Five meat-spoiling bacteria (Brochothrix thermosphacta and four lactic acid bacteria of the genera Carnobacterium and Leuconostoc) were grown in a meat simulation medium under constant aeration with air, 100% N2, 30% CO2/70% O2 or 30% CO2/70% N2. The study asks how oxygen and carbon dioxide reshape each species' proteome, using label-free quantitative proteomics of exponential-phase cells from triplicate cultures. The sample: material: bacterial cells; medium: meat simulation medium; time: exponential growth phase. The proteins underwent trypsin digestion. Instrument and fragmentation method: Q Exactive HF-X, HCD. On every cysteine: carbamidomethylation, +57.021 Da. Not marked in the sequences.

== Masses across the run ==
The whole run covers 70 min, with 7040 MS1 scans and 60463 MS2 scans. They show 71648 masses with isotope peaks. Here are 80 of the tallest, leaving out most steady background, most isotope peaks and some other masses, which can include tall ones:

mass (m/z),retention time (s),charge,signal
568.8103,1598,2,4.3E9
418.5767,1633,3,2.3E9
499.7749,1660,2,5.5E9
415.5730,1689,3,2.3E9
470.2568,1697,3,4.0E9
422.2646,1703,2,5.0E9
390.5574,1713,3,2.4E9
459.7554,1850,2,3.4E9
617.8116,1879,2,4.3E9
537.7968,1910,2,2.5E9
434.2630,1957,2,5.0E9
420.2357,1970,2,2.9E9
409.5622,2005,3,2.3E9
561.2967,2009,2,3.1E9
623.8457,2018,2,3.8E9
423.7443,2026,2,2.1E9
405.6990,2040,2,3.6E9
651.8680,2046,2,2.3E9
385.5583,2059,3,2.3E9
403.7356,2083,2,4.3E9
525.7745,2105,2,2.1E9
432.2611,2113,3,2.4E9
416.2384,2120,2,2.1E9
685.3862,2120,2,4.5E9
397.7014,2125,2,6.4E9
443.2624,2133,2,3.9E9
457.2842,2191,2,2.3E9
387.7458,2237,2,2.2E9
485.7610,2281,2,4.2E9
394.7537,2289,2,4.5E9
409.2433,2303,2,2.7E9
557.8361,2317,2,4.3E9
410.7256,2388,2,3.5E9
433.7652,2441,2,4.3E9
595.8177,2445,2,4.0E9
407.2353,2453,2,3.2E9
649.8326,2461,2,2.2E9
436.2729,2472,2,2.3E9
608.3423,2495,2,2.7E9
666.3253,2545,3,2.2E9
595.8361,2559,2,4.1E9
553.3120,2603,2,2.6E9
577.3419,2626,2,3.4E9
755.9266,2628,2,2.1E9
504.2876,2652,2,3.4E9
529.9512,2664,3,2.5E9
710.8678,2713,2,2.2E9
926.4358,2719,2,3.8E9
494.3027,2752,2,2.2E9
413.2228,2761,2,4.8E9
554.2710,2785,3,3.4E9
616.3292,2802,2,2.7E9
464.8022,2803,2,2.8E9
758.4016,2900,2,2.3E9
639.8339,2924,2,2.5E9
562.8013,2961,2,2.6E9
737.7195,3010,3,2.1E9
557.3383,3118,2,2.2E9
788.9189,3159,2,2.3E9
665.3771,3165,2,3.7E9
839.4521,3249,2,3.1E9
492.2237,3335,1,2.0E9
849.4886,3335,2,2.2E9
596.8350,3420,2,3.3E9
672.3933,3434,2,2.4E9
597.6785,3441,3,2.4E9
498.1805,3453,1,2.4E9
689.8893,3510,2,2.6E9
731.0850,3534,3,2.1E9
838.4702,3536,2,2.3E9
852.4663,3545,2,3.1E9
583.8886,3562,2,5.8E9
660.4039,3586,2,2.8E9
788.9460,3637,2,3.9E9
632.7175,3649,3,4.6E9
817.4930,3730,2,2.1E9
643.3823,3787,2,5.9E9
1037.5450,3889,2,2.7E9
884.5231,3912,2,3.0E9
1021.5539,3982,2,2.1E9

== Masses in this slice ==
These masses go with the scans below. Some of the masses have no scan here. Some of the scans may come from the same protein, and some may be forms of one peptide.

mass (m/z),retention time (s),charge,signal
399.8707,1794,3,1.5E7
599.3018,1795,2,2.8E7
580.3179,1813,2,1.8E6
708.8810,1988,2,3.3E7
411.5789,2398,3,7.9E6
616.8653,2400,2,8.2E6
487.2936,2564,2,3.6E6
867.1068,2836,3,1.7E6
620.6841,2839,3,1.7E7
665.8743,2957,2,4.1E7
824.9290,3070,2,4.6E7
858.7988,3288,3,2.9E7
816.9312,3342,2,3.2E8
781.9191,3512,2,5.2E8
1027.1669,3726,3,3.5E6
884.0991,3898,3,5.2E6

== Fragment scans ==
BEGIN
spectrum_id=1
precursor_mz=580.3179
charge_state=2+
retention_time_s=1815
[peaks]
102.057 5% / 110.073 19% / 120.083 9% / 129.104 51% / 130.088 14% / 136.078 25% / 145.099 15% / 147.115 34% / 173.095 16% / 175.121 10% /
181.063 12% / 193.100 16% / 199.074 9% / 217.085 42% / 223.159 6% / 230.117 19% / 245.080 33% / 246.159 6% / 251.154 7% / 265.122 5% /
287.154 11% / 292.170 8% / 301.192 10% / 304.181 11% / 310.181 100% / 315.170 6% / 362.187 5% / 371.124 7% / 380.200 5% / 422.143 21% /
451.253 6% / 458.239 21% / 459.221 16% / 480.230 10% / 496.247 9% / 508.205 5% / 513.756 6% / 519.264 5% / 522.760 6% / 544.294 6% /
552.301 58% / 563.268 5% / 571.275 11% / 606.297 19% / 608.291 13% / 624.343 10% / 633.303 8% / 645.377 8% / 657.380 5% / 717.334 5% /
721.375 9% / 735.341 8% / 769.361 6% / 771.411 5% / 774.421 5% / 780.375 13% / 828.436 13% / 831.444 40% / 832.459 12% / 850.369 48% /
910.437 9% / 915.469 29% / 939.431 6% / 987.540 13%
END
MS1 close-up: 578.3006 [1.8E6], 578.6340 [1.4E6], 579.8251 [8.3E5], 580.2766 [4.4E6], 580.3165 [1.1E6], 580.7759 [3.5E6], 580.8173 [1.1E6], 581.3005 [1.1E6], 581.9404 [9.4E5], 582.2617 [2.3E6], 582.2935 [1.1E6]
Peak annotations:
175.121 y(1)
645.377 y(6)
774.421 y(7)
831.444 y(8)
987.540 y(10)
173.095 b(2)
230.117 b(3)
769.361 b(9)-18
145.099 a(2)
102.057 imm E
Top candidate: TAGVGENSAVVR - 90%
Source protein: Acetate kinase (ackA, A0A1D2LLN0)

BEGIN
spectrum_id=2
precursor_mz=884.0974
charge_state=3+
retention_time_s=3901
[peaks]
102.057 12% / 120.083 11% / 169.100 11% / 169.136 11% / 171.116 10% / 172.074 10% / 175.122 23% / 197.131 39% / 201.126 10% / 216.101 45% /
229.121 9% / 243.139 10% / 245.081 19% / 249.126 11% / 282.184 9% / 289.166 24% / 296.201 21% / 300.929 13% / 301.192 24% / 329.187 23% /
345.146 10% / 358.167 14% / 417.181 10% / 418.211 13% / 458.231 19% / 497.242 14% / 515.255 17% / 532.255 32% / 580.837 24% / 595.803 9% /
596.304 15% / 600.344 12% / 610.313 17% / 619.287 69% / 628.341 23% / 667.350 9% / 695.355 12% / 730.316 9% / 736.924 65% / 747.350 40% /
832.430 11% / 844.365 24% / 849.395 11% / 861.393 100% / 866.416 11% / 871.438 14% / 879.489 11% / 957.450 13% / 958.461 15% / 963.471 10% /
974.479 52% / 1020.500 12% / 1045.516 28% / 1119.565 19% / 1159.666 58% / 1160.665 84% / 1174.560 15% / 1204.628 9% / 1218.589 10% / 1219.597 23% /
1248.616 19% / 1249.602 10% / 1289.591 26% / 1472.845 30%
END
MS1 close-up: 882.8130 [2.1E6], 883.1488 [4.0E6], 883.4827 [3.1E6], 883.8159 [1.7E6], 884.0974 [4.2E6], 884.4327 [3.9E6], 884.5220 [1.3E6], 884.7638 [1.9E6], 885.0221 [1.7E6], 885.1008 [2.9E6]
Peak annotations:
175.122 y(1)
289.166 y(2)
418.211 y(3)
532.255 y(4)
619.287 y(5)
747.350 y(6)
861.393 y(7)
974.479 y(8)
1045.516 y(9)
1174.560 y(10)
1289.591 y(11)
216.101 b(3)
329.187 b(4)
458.231 b(5)
515.255 b(6)
628.341 b(7)
832.430 b(9)
963.471 b(10)
1020.500 b(11)
1119.565 b(12)
1248.616 b(13)
730.316 y(6)-17
844.365 y(7)-17
957.450 y(8)-17
497.242 b(6)-18
667.350 b(8)-18
301.192 a(4)
600.344 a(7)
171.116 int. GL
201.126 int. VE-28
229.121 int. VE
243.139 int. IE
245.081 int. DE
358.167 int. ELD
102.057 imm E
120.083 imm F
958.461 y(8)-17 13C
Top candidate: SGAIEGLGFMGVELDEALNQSNENR - 99%
Source protein: Acetate kinase (ackA, A0A1D2LLN0)

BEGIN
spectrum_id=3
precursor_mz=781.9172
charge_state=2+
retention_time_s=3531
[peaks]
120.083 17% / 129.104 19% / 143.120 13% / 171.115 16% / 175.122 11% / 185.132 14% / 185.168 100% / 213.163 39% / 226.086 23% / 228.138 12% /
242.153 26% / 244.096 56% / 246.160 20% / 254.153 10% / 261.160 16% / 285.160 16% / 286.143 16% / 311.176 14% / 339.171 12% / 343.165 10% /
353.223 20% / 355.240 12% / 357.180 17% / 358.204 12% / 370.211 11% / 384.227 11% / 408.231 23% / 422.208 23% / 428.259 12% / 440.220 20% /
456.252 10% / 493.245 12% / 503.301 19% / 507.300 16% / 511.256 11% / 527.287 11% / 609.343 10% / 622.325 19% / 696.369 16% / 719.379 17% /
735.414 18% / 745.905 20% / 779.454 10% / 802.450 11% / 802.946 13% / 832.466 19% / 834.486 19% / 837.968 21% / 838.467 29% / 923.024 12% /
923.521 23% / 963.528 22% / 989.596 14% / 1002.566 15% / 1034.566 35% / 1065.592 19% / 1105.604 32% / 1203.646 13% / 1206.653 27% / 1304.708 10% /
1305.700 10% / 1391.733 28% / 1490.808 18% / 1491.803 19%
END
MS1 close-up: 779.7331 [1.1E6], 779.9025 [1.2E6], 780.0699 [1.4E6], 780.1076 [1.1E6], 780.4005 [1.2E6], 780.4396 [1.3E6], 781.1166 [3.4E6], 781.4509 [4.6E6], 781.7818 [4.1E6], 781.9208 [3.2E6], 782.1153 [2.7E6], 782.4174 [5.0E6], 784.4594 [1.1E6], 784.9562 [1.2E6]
Peak annotations:
261.160 y(2)
408.231 y(3)
507.300 y(4)
622.325 y(5)
735.414 y(6)
834.486 y(7)
963.528 y(8)
1034.566 y(9)
1105.604 y(10)
1206.653 y(11)
244.096 b(2)
357.180 b(3)
129.104 y(1)-18
226.086 b(2)-18
339.171 b(3)-18
440.220 b(4)-18
511.256 b(5)-18
120.083 imm F
Top candidate: ENLTAAEVIDVFNK - 99%
Source protein: Acetate kinase (ackA, A0A1D2LLN0)
Probable second peptide in the scan: VLNGLGIAIVSTSNGLLTDKEAR (3+, m/z 781.12): y(1) 175.122, b(2) 213.163, y(2) 246.160, b(4) 384.227, y(4) 503.301, y(6) 719.379, y(7) 832.466, y(9) 1002.566, y(11) 1203.646, y(12) 1304.708, y(13) 1391.733, y(14) 1490.808

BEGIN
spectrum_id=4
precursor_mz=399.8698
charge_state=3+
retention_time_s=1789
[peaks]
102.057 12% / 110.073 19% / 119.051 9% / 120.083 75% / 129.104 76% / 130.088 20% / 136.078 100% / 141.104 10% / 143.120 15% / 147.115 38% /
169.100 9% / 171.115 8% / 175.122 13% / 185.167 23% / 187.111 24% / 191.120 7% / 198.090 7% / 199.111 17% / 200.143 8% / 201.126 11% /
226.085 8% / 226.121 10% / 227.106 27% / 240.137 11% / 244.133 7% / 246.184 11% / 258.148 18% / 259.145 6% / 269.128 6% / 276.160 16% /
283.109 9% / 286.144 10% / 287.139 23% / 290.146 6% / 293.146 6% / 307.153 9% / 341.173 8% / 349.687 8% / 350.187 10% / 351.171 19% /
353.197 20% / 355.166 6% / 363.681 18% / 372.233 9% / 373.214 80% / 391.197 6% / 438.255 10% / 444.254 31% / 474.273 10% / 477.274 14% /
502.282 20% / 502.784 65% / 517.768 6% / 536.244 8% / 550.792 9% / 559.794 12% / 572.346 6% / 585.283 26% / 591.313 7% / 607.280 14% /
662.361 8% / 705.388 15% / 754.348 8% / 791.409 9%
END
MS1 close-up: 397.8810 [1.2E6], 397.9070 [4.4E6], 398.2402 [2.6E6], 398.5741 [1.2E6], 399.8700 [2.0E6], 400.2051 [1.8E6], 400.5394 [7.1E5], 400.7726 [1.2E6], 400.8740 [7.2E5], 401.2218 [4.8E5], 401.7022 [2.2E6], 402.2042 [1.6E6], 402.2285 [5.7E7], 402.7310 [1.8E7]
Peak annotations:
147.115 y(1)
276.160 y(2)
373.214 y(3)
187.111 y(3)^2
444.254 y(4)
662.361 y(6)
791.409 y(7)
517.768 y(9)^2
536.244 b(4)
607.280 b(5)
754.348 b(6)
129.104 y(1)-18
130.088 y(1)-17
258.148 y(2)-18
102.057 imm E
120.083 imm F
136.078 imm Y
Top candidate: YDKEAFAPEK - 99%
Source protein: acetyl-CoA C-acetyltransferase (mevB, A0A1D2KQ86)

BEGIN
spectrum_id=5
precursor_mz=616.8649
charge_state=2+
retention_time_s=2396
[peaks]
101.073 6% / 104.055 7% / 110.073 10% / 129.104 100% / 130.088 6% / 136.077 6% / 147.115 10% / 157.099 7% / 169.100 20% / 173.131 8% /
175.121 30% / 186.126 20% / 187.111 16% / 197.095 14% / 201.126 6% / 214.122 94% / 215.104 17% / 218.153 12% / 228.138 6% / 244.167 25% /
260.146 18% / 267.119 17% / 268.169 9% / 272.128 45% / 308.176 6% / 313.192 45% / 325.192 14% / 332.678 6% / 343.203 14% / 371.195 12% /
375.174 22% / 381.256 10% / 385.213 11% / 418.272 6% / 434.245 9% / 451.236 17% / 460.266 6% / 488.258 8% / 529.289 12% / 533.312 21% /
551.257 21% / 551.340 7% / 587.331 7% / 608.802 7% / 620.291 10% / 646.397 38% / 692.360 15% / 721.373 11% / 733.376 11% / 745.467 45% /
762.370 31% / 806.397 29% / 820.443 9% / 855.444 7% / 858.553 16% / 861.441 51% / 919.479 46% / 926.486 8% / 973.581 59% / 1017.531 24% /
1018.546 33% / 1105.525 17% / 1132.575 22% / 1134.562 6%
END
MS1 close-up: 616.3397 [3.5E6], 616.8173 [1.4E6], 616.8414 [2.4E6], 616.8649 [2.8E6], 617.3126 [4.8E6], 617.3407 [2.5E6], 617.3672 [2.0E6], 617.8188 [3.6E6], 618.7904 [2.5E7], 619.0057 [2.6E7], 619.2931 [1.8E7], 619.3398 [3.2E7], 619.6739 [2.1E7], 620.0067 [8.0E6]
Peak annotations:
175.121 y(1)
434.245 y(4)
533.312 y(5)
646.397 y(6)
745.467 y(7)
858.553 y(8)
973.581 y(9)
551.340 y(10)^2
260.146 b(2)
375.174 b(3)
488.258 b(4)
587.331 b(5)
460.266 a(4)
104.055 imm M
Top candidate: MKDIVIVSTAR - 99%
Source protein: acetyl-CoA C-acetyltransferase (mevB, A0A1D2KQ86)

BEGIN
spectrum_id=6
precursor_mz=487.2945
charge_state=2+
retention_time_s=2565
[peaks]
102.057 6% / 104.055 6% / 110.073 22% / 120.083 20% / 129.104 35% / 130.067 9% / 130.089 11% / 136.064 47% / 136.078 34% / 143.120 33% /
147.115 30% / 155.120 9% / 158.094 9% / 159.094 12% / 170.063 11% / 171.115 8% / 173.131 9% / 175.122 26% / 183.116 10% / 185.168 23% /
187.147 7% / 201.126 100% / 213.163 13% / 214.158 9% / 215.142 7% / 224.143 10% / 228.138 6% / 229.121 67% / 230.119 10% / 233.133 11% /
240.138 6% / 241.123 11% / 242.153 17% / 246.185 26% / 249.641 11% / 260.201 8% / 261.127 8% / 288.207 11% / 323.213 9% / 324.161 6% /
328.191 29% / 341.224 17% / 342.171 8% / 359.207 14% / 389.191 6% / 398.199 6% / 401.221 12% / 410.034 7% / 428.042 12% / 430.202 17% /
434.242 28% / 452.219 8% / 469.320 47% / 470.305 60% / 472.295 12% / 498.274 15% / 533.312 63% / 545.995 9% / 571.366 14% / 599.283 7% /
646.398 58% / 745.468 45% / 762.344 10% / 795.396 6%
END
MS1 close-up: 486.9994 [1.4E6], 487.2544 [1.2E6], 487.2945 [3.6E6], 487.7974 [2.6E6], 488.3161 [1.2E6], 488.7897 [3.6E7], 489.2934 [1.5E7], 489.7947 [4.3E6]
Against scan 5, this peptide measures about 259.14 Da lighter. Recurring here: that scan's y(1), y(4), y(5), y(6) and y(7). Moved by the same mass: that scan's b(4) to 229.121 (b(2) here), b(5) to 328.191 (b(3) here).
Peak annotations:
175.122 y(1)
434.242 y(4)
533.312 y(5)
646.398 y(6)
745.468 y(7)
229.121 b(2)
328.191 b(3)
158.094 y(1)-17
201.126 a(2)
Top candidate: DIVIVSTAR - 99%
Source protein: acetyl-CoA C-acetyltransferase (mevB, A0A1D2KQ86)

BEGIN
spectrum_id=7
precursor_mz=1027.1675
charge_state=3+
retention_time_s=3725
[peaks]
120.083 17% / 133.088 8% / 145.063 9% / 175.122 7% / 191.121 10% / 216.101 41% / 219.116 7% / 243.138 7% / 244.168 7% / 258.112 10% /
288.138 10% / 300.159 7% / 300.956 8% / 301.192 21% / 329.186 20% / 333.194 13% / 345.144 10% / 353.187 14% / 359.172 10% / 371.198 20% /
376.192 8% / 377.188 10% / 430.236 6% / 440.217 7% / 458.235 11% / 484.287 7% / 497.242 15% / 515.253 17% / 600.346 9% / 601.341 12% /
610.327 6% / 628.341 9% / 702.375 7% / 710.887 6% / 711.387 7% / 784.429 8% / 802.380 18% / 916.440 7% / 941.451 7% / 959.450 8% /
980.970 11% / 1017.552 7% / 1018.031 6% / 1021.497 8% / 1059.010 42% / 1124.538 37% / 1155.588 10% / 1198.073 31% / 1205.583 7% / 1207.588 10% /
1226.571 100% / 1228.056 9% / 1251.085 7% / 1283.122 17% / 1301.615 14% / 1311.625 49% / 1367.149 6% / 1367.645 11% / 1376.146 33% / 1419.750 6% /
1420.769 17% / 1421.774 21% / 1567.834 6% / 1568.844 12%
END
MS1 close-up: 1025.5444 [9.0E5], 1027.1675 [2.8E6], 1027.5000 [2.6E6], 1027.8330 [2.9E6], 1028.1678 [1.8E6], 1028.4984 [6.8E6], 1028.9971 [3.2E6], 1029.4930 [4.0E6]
Compared with scan 2, the neutral mass is about 429.21 Da heavier. The peaks in common include that scan's b(3), b(4), b(5), b(6), b(7) and y(1).
Peak annotations:
175.122 y(1)
333.194 y(3)
802.380 y(14)^2
916.440 y(16)^2
980.970 y(17)^2
1059.010 y(19)^2
1124.538 y(20)^2
1198.073 y(21)^2
1226.571 y(22)^2
1283.122 y(23)^2
1311.625 y(24)^2
1376.146 y(25)^2
145.063 b(2)
216.101 b(3)
329.186 b(4)
458.235 b(5)
515.253 b(6)
628.341 b(7)
1021.497 y(18)-18^2
1367.149 y(25)-18^2
1367.645 y(25)-17^2
440.217 b(5)-18
497.242 b(6)-18
610.327 b(7)-18
301.192 a(4)
430.236 a(5)
600.346 a(7)
243.138 int. IE
300.159 int. IEG
359.172 int. RDS
371.198 int. GAIE
120.083 imm F
Top candidate: SGAIEGLGFMGVELDEALNQSNENRDSAR - 99%
Source protein: Acetate kinase (ackA, A0A1D2LLN0)

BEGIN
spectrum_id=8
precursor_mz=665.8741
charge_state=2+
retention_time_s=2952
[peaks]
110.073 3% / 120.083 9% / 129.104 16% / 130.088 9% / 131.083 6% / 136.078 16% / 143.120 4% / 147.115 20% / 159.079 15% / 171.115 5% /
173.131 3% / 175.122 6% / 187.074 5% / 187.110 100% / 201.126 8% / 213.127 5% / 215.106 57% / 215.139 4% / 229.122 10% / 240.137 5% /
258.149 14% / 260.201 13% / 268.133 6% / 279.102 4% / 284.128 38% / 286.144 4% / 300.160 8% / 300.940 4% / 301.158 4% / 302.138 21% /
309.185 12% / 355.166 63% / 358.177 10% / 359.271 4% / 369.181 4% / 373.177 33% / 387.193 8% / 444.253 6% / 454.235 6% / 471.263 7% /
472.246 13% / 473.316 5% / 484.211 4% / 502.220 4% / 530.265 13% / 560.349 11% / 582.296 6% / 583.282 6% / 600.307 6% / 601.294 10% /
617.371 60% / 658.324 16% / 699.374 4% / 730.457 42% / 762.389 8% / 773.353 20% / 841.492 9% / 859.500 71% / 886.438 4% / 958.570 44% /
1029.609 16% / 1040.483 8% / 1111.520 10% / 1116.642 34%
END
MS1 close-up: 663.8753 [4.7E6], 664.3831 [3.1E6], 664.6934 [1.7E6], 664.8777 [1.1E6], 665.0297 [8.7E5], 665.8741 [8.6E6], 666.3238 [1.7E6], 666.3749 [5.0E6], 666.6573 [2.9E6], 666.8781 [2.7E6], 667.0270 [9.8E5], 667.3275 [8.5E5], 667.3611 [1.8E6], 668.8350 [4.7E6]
Peak annotations:
147.115 y(1)
260.201 y(2)
359.271 y(3)
473.316 y(4)
560.349 y(5)
617.371 y(6)
309.185 y(6)^2
730.457 y(7)
859.500 y(8)
958.570 y(9)
1029.609 y(10)
1116.642 y(11)
215.106 b(2)
302.138 b(3)
373.177 b(4)
472.246 b(5)
601.294 b(6)
129.104 y(1)-18
130.088 y(1)-17
841.492 y(8)-18
284.128 b(3)-18
355.166 b(4)-18
454.235 b(5)-18
583.282 b(6)-18
187.110 a(2)
444.253 a(5)
131.083 int. SA-28
143.120 int. AV-28
159.079 int. SA
171.115 int. AV
201.126 int. VE-28
229.122 int. VE
240.137 int. VSA-18
258.149 int. VSA
300.160 int. AVE
358.177 int. GSNV
387.193 int. SAVE
Top candidate: DVSAVELGSNVIK - 99%
Source protein: acetyl-CoA C-acetyltransferase (mevB, A0A1D2KQ86)

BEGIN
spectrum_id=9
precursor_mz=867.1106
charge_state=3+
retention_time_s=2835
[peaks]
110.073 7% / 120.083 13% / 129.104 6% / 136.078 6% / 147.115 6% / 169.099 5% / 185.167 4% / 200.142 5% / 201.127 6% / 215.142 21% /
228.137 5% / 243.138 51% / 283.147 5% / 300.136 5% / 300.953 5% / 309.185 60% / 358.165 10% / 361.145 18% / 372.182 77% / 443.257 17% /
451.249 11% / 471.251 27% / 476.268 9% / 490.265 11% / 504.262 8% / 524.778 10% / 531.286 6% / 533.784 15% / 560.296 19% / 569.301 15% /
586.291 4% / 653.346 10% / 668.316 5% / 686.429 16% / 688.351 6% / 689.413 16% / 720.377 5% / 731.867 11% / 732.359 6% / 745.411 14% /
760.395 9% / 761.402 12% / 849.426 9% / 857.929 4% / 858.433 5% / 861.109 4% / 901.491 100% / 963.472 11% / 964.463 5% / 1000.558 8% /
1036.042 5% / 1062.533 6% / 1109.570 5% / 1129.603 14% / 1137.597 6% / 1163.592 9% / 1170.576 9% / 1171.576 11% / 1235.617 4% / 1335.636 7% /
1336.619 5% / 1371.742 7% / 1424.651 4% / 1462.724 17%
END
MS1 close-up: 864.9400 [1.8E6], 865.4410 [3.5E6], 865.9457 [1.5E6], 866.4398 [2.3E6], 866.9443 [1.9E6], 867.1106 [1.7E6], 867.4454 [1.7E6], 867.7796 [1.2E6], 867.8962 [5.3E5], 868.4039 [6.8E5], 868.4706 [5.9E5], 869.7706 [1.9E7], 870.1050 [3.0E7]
Peak annotations:
147.115 y(1)
720.377 y(7)
849.426 y(8)
963.472 y(9)
1062.533 y(10)
1163.592 y(11)
1462.724 y(14)
731.867 y(14)^2
504.262 b(5)
745.411 b(8)
490.265 b(10)^2
533.784 b(11)^2
1137.597 b(12)
569.301 b(12)^2
653.346 b(14)^2
1170.576 b(24)^2
129.104 y(1)-18
524.778 b(11)-18^2
560.296 b(12)-18^2
760.395 b(16)-18^2
476.268 a(5)
861.109 parent-18^3
110.073 imm H
Top candidate: (pyro)-QAAIHAGIPHSAPAMTVNEVCGSGLK - 90%
Source protein: acetyl-CoA C-acetyltransferase (mevB, A0A1D2KQ86)

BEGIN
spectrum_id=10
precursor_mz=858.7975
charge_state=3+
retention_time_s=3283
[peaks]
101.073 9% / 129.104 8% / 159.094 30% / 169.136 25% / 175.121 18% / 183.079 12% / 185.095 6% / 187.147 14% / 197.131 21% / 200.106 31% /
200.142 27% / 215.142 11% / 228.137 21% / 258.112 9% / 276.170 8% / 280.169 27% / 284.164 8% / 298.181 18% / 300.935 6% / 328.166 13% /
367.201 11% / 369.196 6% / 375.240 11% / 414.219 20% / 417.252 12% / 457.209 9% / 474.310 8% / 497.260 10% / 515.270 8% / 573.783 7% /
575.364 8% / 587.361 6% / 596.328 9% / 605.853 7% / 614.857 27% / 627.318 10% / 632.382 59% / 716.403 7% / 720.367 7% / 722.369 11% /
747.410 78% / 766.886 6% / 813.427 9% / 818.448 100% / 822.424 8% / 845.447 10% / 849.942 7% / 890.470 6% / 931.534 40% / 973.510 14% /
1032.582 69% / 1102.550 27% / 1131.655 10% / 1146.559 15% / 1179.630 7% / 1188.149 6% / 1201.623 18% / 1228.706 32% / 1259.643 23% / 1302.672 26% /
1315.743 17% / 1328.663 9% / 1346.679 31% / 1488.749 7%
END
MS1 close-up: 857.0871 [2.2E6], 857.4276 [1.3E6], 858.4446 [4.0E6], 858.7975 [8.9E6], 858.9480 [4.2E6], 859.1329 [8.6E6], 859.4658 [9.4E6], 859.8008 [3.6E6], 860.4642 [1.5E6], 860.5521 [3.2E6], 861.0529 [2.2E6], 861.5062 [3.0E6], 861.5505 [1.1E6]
Peak annotations:
175.121 y(1)
276.170 y(2)
375.240 y(3)
474.310 y(4)
575.364 y(5)
632.382 y(6)
747.410 y(7)
818.448 y(8)
931.534 y(9)
1032.582 y(10)
1131.655 y(11)
1228.706 y(12)
614.857 y(12)^2
1315.743 y(13)
1188.149 y(22)^2
200.106 b(2)
328.166 b(3)
457.209 b(4)
627.318 b(6)
1146.559 b(10)
573.783 b(10)^2
1259.643 b(11)
1346.679 b(12)
722.369 b(13)^2
822.424 b(15)^2
605.853 y(12)-18^2
1179.630 y(22)-17^2
183.079 b(2)-17
1328.663 b(12)-18
813.427 b(15)-18^2
169.136 int. PV-28
185.095 int. SP
187.147 int. TL-28
197.131 int. PV
215.142 int. TL
258.112 int. QE
280.169 int. ISP-18
284.164 int. SPV
298.181 int. ISP
101.073 imm Q
Top candidate: AQQEGLFDKEISPVTLADGTVVTR - 99%
Source protein: acetyl-CoA C-acetyltransferase (mevB, A0A1D2KQ86)
Probable second peptide in the scan: NLWTVEQEEAVIER (2+, m/z 858.45): b(2) 228.137, b(3) 414.219, y(3) 417.252, b(4) 515.270, y(5) 587.361, y(6) 716.403, y(7) 845.447, y(8) 973.510, y(9) 1102.550, y(10) 1201.623, y(11) 1302.672, y(12) 1488.749

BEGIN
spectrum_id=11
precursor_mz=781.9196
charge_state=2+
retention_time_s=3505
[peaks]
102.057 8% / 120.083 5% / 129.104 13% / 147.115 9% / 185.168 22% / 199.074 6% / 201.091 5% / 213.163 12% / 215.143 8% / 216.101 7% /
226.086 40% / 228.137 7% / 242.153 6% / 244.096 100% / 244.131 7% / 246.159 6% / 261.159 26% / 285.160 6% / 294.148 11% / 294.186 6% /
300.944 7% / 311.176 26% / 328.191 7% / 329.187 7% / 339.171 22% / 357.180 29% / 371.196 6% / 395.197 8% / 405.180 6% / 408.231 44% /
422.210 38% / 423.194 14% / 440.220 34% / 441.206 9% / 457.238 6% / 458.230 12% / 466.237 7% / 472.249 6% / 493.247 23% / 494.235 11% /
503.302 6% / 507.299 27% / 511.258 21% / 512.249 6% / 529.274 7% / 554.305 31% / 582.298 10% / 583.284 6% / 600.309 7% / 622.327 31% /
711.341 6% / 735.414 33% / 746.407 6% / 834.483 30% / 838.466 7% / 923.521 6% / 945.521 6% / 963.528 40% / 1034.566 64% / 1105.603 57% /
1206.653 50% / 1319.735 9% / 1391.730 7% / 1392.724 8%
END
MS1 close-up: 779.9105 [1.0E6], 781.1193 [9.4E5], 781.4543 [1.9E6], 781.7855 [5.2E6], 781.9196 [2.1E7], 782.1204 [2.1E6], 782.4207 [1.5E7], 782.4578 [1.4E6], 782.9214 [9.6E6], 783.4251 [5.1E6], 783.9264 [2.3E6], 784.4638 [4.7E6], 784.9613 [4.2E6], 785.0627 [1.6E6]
The same precursor as scan 3 and at about the same time. Shared peaks include scan 3's y(4), y(5), y(6), y(7), y(8), y(9), y(10) and y(11).
Peak annotations:
147.115 y(1)
261.159 y(2)
408.231 y(3)
507.299 y(4)
622.327 y(5)
735.414 y(6)
834.483 y(7)
963.528 y(8)
1034.566 y(9)
1105.603 y(10)
1206.653 y(11)
1319.735 y(12)
244.096 b(2)
357.180 b(3)
458.230 b(4)
529.274 b(5)
600.309 b(6)
129.104 y(1)-18
244.131 y(2)-17
945.521 y(8)-18
226.086 b(2)-18
339.171 b(3)-18
440.220 b(4)-18
441.206 b(4)-17
511.258 b(5)-18
582.298 b(6)-18
583.284 b(6)-17
711.341 b(7)-18
102.057 a(1)
216.101 a(2)
329.187 a(3)
185.168 int. VI-28
201.091 int. AE
213.163 int. VI
215.143 int. LT
228.137 int. NL
328.191 int. VID
371.196 int. AAEV
457.238 int. EVID
120.083 imm F
Top candidate: ENLTAAEVIDVFNK - 99%
Source protein: Acetate kinase (ackA, A0A1D2LLN0)

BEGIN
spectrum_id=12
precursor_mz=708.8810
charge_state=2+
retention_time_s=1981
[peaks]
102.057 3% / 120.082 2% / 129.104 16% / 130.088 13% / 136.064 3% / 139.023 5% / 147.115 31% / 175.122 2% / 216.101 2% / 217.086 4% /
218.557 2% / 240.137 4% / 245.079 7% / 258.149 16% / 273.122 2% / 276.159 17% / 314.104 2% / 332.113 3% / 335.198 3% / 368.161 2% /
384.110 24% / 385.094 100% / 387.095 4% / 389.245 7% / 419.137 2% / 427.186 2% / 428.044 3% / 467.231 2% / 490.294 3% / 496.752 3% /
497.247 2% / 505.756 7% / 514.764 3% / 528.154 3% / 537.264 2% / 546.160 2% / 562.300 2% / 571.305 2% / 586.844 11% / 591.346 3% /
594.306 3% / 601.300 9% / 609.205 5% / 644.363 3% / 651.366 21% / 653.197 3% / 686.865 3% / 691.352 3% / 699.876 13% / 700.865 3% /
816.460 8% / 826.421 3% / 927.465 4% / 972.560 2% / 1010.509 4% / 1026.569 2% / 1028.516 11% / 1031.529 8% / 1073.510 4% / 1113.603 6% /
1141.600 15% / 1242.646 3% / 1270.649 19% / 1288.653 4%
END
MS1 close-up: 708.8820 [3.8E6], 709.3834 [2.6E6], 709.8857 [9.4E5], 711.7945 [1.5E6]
Peak annotations:
147.115 y(1)
276.159 y(2)
389.245 y(3)
490.294 y(4)
591.346 y(5)
816.460 y(7)
972.560 y(8)
586.844 y(10)^2
651.366 y(11)^2
245.079 b(2)
332.113 b(3)
601.300 b(5)
826.421 b(7)
927.465 b(8)
1028.516 b(9)
514.764 b(9)^2
1141.600 b(10)
571.305 b(10)^2
1270.649 b(11)
129.104 y(1)-18
130.088 y(1)-17
258.149 y(2)-18
314.104 b(3)-18
427.186 b(4)-18
1010.509 b(9)-18
505.756 b(9)-18^2
562.300 b(10)-18^2
217.086 a(2)
1113.603 a(10)
1242.646 a(11)
699.876 parent-18^2
102.057 imm E
Top candidate: DESIRPQTTLEK - 99%
Source protein: acetyl-CoA C-acetyltransferase (mevB, A0A1D2KQ86)

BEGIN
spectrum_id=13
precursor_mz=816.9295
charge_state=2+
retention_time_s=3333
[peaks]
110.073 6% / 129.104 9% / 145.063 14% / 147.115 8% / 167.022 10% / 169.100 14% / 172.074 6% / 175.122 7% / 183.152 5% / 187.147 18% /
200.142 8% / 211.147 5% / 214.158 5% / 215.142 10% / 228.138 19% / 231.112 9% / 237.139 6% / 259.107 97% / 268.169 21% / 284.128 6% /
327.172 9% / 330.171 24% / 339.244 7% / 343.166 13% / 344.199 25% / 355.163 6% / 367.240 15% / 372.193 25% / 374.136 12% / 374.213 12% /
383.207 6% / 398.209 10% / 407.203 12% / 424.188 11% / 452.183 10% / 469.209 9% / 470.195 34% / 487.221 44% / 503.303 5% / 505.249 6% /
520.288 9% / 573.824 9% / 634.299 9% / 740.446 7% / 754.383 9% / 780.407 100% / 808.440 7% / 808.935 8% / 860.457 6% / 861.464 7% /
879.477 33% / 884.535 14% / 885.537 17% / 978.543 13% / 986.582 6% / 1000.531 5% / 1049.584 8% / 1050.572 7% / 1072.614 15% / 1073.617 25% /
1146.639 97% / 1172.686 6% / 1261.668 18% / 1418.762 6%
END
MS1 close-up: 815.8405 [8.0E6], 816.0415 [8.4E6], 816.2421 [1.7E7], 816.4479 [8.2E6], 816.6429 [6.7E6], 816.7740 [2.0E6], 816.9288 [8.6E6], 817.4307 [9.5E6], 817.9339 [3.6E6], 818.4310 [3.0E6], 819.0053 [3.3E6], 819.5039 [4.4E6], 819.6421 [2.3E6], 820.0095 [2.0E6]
Peak annotations:
147.115 y(1)
407.203 y(3)
520.288 y(4)
780.407 y(6)
879.477 y(7)
978.543 y(8)
1049.584 y(9)
1146.639 y(10)
573.824 y(10)^2
1261.668 y(11)
145.063 b(2)
259.107 b(3)
372.193 b(4)
487.221 b(5)
754.383 b(8)
129.104 y(1)-18
861.464 y(7)-18
355.163 b(4)-17
469.209 b(5)-18
470.195 b(5)-17
231.112 a(3)
344.199 a(4)
169.100 int. PA
172.074 int. GN
200.142 int. NL-28
228.138 int. NL
268.169 int. PAV
284.128 int. DPA
343.166 int. NLD
367.240 int. PAVV
374.213 int. PYL
634.299 int. PYLME
Top candidate: SGNLDPAVVPYLMEK - 99%
Source protein: Acetate kinase (ackA, A0A1D2LLN0)

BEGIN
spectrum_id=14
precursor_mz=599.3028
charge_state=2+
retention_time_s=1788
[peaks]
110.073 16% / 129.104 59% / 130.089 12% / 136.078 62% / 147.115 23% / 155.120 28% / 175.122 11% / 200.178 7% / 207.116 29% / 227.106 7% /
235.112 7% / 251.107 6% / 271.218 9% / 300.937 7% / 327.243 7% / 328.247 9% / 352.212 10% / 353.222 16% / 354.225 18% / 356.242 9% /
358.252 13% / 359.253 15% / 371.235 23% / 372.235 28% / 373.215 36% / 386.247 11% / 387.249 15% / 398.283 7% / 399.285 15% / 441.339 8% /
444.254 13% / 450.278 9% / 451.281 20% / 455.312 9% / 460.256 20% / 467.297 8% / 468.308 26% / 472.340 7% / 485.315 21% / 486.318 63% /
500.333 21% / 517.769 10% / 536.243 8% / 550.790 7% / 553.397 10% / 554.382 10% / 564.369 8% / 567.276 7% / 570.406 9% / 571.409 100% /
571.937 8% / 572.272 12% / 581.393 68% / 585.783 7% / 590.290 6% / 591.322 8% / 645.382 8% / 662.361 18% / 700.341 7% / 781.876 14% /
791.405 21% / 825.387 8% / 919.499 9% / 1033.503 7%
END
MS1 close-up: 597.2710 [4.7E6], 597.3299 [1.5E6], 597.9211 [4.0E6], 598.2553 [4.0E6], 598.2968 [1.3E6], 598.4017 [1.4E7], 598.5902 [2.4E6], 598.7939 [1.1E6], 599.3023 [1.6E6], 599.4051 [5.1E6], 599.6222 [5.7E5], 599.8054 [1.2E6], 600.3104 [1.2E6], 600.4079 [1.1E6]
Same neutral mass as scan 4, at another charge and at about the same time. Shared peaks include scan 4's b(4), y(1), y(3), y(4), y(6), y(7) and y(9)^2.
Peak annotations:
147.115 y(1)
373.215 y(3)
444.254 y(4)
591.322 y(5)
662.361 y(6)
791.405 y(7)
919.499 y(8)
460.256 y(8)^2
517.769 y(9)^2
536.243 b(4)
825.387 b(7)
129.104 y(1)-18
130.089 y(1)-17
251.107 a(2)
590.290 parent-18^2
136.078 imm Y
Top candidate: YDKEAFAPEK - 99%
Source protein: acetyl-CoA C-acetyltransferase (mevB, A0A1D2KQ86)

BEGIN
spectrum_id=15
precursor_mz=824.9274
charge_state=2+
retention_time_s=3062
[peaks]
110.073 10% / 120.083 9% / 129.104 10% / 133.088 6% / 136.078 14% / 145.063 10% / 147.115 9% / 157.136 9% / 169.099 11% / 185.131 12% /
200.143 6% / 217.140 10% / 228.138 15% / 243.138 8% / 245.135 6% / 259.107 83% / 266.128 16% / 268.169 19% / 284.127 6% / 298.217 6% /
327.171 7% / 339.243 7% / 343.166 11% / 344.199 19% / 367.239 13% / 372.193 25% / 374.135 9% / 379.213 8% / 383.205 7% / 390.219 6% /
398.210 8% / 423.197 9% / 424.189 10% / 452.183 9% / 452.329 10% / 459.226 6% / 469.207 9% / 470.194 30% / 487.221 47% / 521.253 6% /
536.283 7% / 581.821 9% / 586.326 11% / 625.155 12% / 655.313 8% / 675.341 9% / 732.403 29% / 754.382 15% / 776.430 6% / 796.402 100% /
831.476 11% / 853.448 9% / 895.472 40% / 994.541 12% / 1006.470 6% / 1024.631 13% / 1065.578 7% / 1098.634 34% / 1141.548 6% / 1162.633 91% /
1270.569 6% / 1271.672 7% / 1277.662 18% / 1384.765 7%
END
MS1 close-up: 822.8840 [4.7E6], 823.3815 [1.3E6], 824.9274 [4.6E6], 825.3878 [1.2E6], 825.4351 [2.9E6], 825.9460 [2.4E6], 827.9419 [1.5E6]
Against scan 13, the neutral mass is about 16.00 Da heavier. The peaks in common include scan 13's b(2), b(3), b(4), b(5), b(8) and y(1). Shifted by that mass: scan 13's y(3) to 423.197, y(4) to 536.283, y(6) to 796.402, y(7) to 895.472, y(8) to 994.541.
Peak annotations:
147.115 y(1)
423.197 y(3)
536.283 y(4)
796.402 y(6)
895.472 y(7)
994.541 y(8)
1065.578 y(9)
1162.633 y(10)
581.821 y(10)^2
1277.662 y(11)
145.063 b(2)
259.107 b(3)
372.193 b(4)
487.221 b(5)
655.313 b(7)
754.382 b(8)
853.448 b(9)
129.104 y(1)-18
732.403 y(6)-64
831.476 y(7)-64
1098.634 y(10)-64
469.207 b(5)-18
470.194 b(5)-17
344.199 a(4)
459.226 a(5)
169.099 int. PA
200.143 int. NL-28
228.138 int. NL
268.169 int. PAV
284.127 int. DPA
343.166 int. NLD
367.239 int. PAVV
521.253 int. PYLM(ox)
136.078 imm Y
Top candidate: SGNLDPAVVPYLM(ox)EK - 99%
Source protein: Acetate kinase (ackA, A0A1D2LLN0)

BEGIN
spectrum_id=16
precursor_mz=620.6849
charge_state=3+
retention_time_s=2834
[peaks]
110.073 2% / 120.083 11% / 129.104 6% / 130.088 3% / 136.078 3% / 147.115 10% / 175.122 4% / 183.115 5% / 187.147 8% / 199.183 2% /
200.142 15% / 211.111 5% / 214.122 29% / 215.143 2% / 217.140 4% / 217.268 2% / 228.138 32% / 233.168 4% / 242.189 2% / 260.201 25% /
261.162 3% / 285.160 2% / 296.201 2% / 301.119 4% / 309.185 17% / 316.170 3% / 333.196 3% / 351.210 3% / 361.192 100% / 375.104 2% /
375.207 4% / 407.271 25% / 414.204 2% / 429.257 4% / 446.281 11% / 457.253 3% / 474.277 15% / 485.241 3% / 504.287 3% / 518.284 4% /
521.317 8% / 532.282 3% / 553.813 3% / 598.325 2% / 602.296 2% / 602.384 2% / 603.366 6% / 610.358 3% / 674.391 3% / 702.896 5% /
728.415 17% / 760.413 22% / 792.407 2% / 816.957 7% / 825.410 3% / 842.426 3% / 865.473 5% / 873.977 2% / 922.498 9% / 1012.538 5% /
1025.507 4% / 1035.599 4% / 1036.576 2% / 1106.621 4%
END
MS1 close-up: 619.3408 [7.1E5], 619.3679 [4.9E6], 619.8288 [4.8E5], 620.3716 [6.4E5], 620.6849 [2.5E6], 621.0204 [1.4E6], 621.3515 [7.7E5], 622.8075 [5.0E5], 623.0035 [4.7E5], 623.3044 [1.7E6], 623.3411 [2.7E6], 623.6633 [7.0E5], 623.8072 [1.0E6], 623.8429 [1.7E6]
Peak annotations:
175.122 y(1)
728.415 y(8)
865.473 y(9)
922.498 y(10)
1106.621 y(12)
553.813 y(12)^2
610.358 y(13)^2
674.391 y(15)^2
702.896 y(16)^2
760.413 y(17)^2
816.957 y(18)^2
873.977 y(19)^2
228.138 b(2)
211.111 b(2)-17
200.142 a(2)
301.119 int. N(deam)GGA
110.073 imm H
Top candidate: ININ(deam)GGAIALGHPIGASGAR - 99%
Source protein: acetyl-CoA C-acetyltransferase (mevB, A0A1D2KQ86)

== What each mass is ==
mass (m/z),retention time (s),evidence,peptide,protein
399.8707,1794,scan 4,YDKEAFAPEK,mevB
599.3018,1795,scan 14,YDKEAFAPEK,mevB
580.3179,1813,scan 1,TAGVGENSAVVR,ackA
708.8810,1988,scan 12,DESIRPQTTLEK,mevB
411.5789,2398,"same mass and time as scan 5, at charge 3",MKDIVIVSTAR,mevB
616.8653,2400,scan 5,MKDIVIVSTAR,mevB
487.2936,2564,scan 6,DIVIVSTAR,mevB
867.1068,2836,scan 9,(pyro)-QAAIHAGIPHSAPAMTVNEVCGSGLK,mevB
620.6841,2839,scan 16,ININ(deam)GGAIALGHPIGASGAR,mevB
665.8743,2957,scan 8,DVSAVELGSNVIK,mevB
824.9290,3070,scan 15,SGNLDPAVVPYLM(ox)EK,ackA
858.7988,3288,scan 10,AQQEGLFDKEISPVTLADGTVVTR,mevB
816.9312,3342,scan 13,SGNLDPAVVPYLMEK,ackA
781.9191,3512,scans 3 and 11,ENLTAAEVIDVFNK,ackA
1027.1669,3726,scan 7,SGAIEGLGFMGVELDEALNQSNENRDSAR,ackA
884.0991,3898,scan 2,SGAIEGLGFMGVELDEALNQSNENR,ackA

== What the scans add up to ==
- Scans 1, 2, 3, 7, 11, 13 and 15: 5 peptides of Acetate kinase (ackA, A0A1D2LLN0). These scans cover residues 241-269 and 328-368 of its 401 residues.
- Scans 4, 5, 6, 8, 9, 10, 12, 14 and 16: 8 peptides of acetyl-CoA C-acetyltransferase (mevB, A0A1D2KQ86). These scans cover residues 1-11, 23-35, 68-93, 128-137, 188-223 and 333-352 of its 388 residues.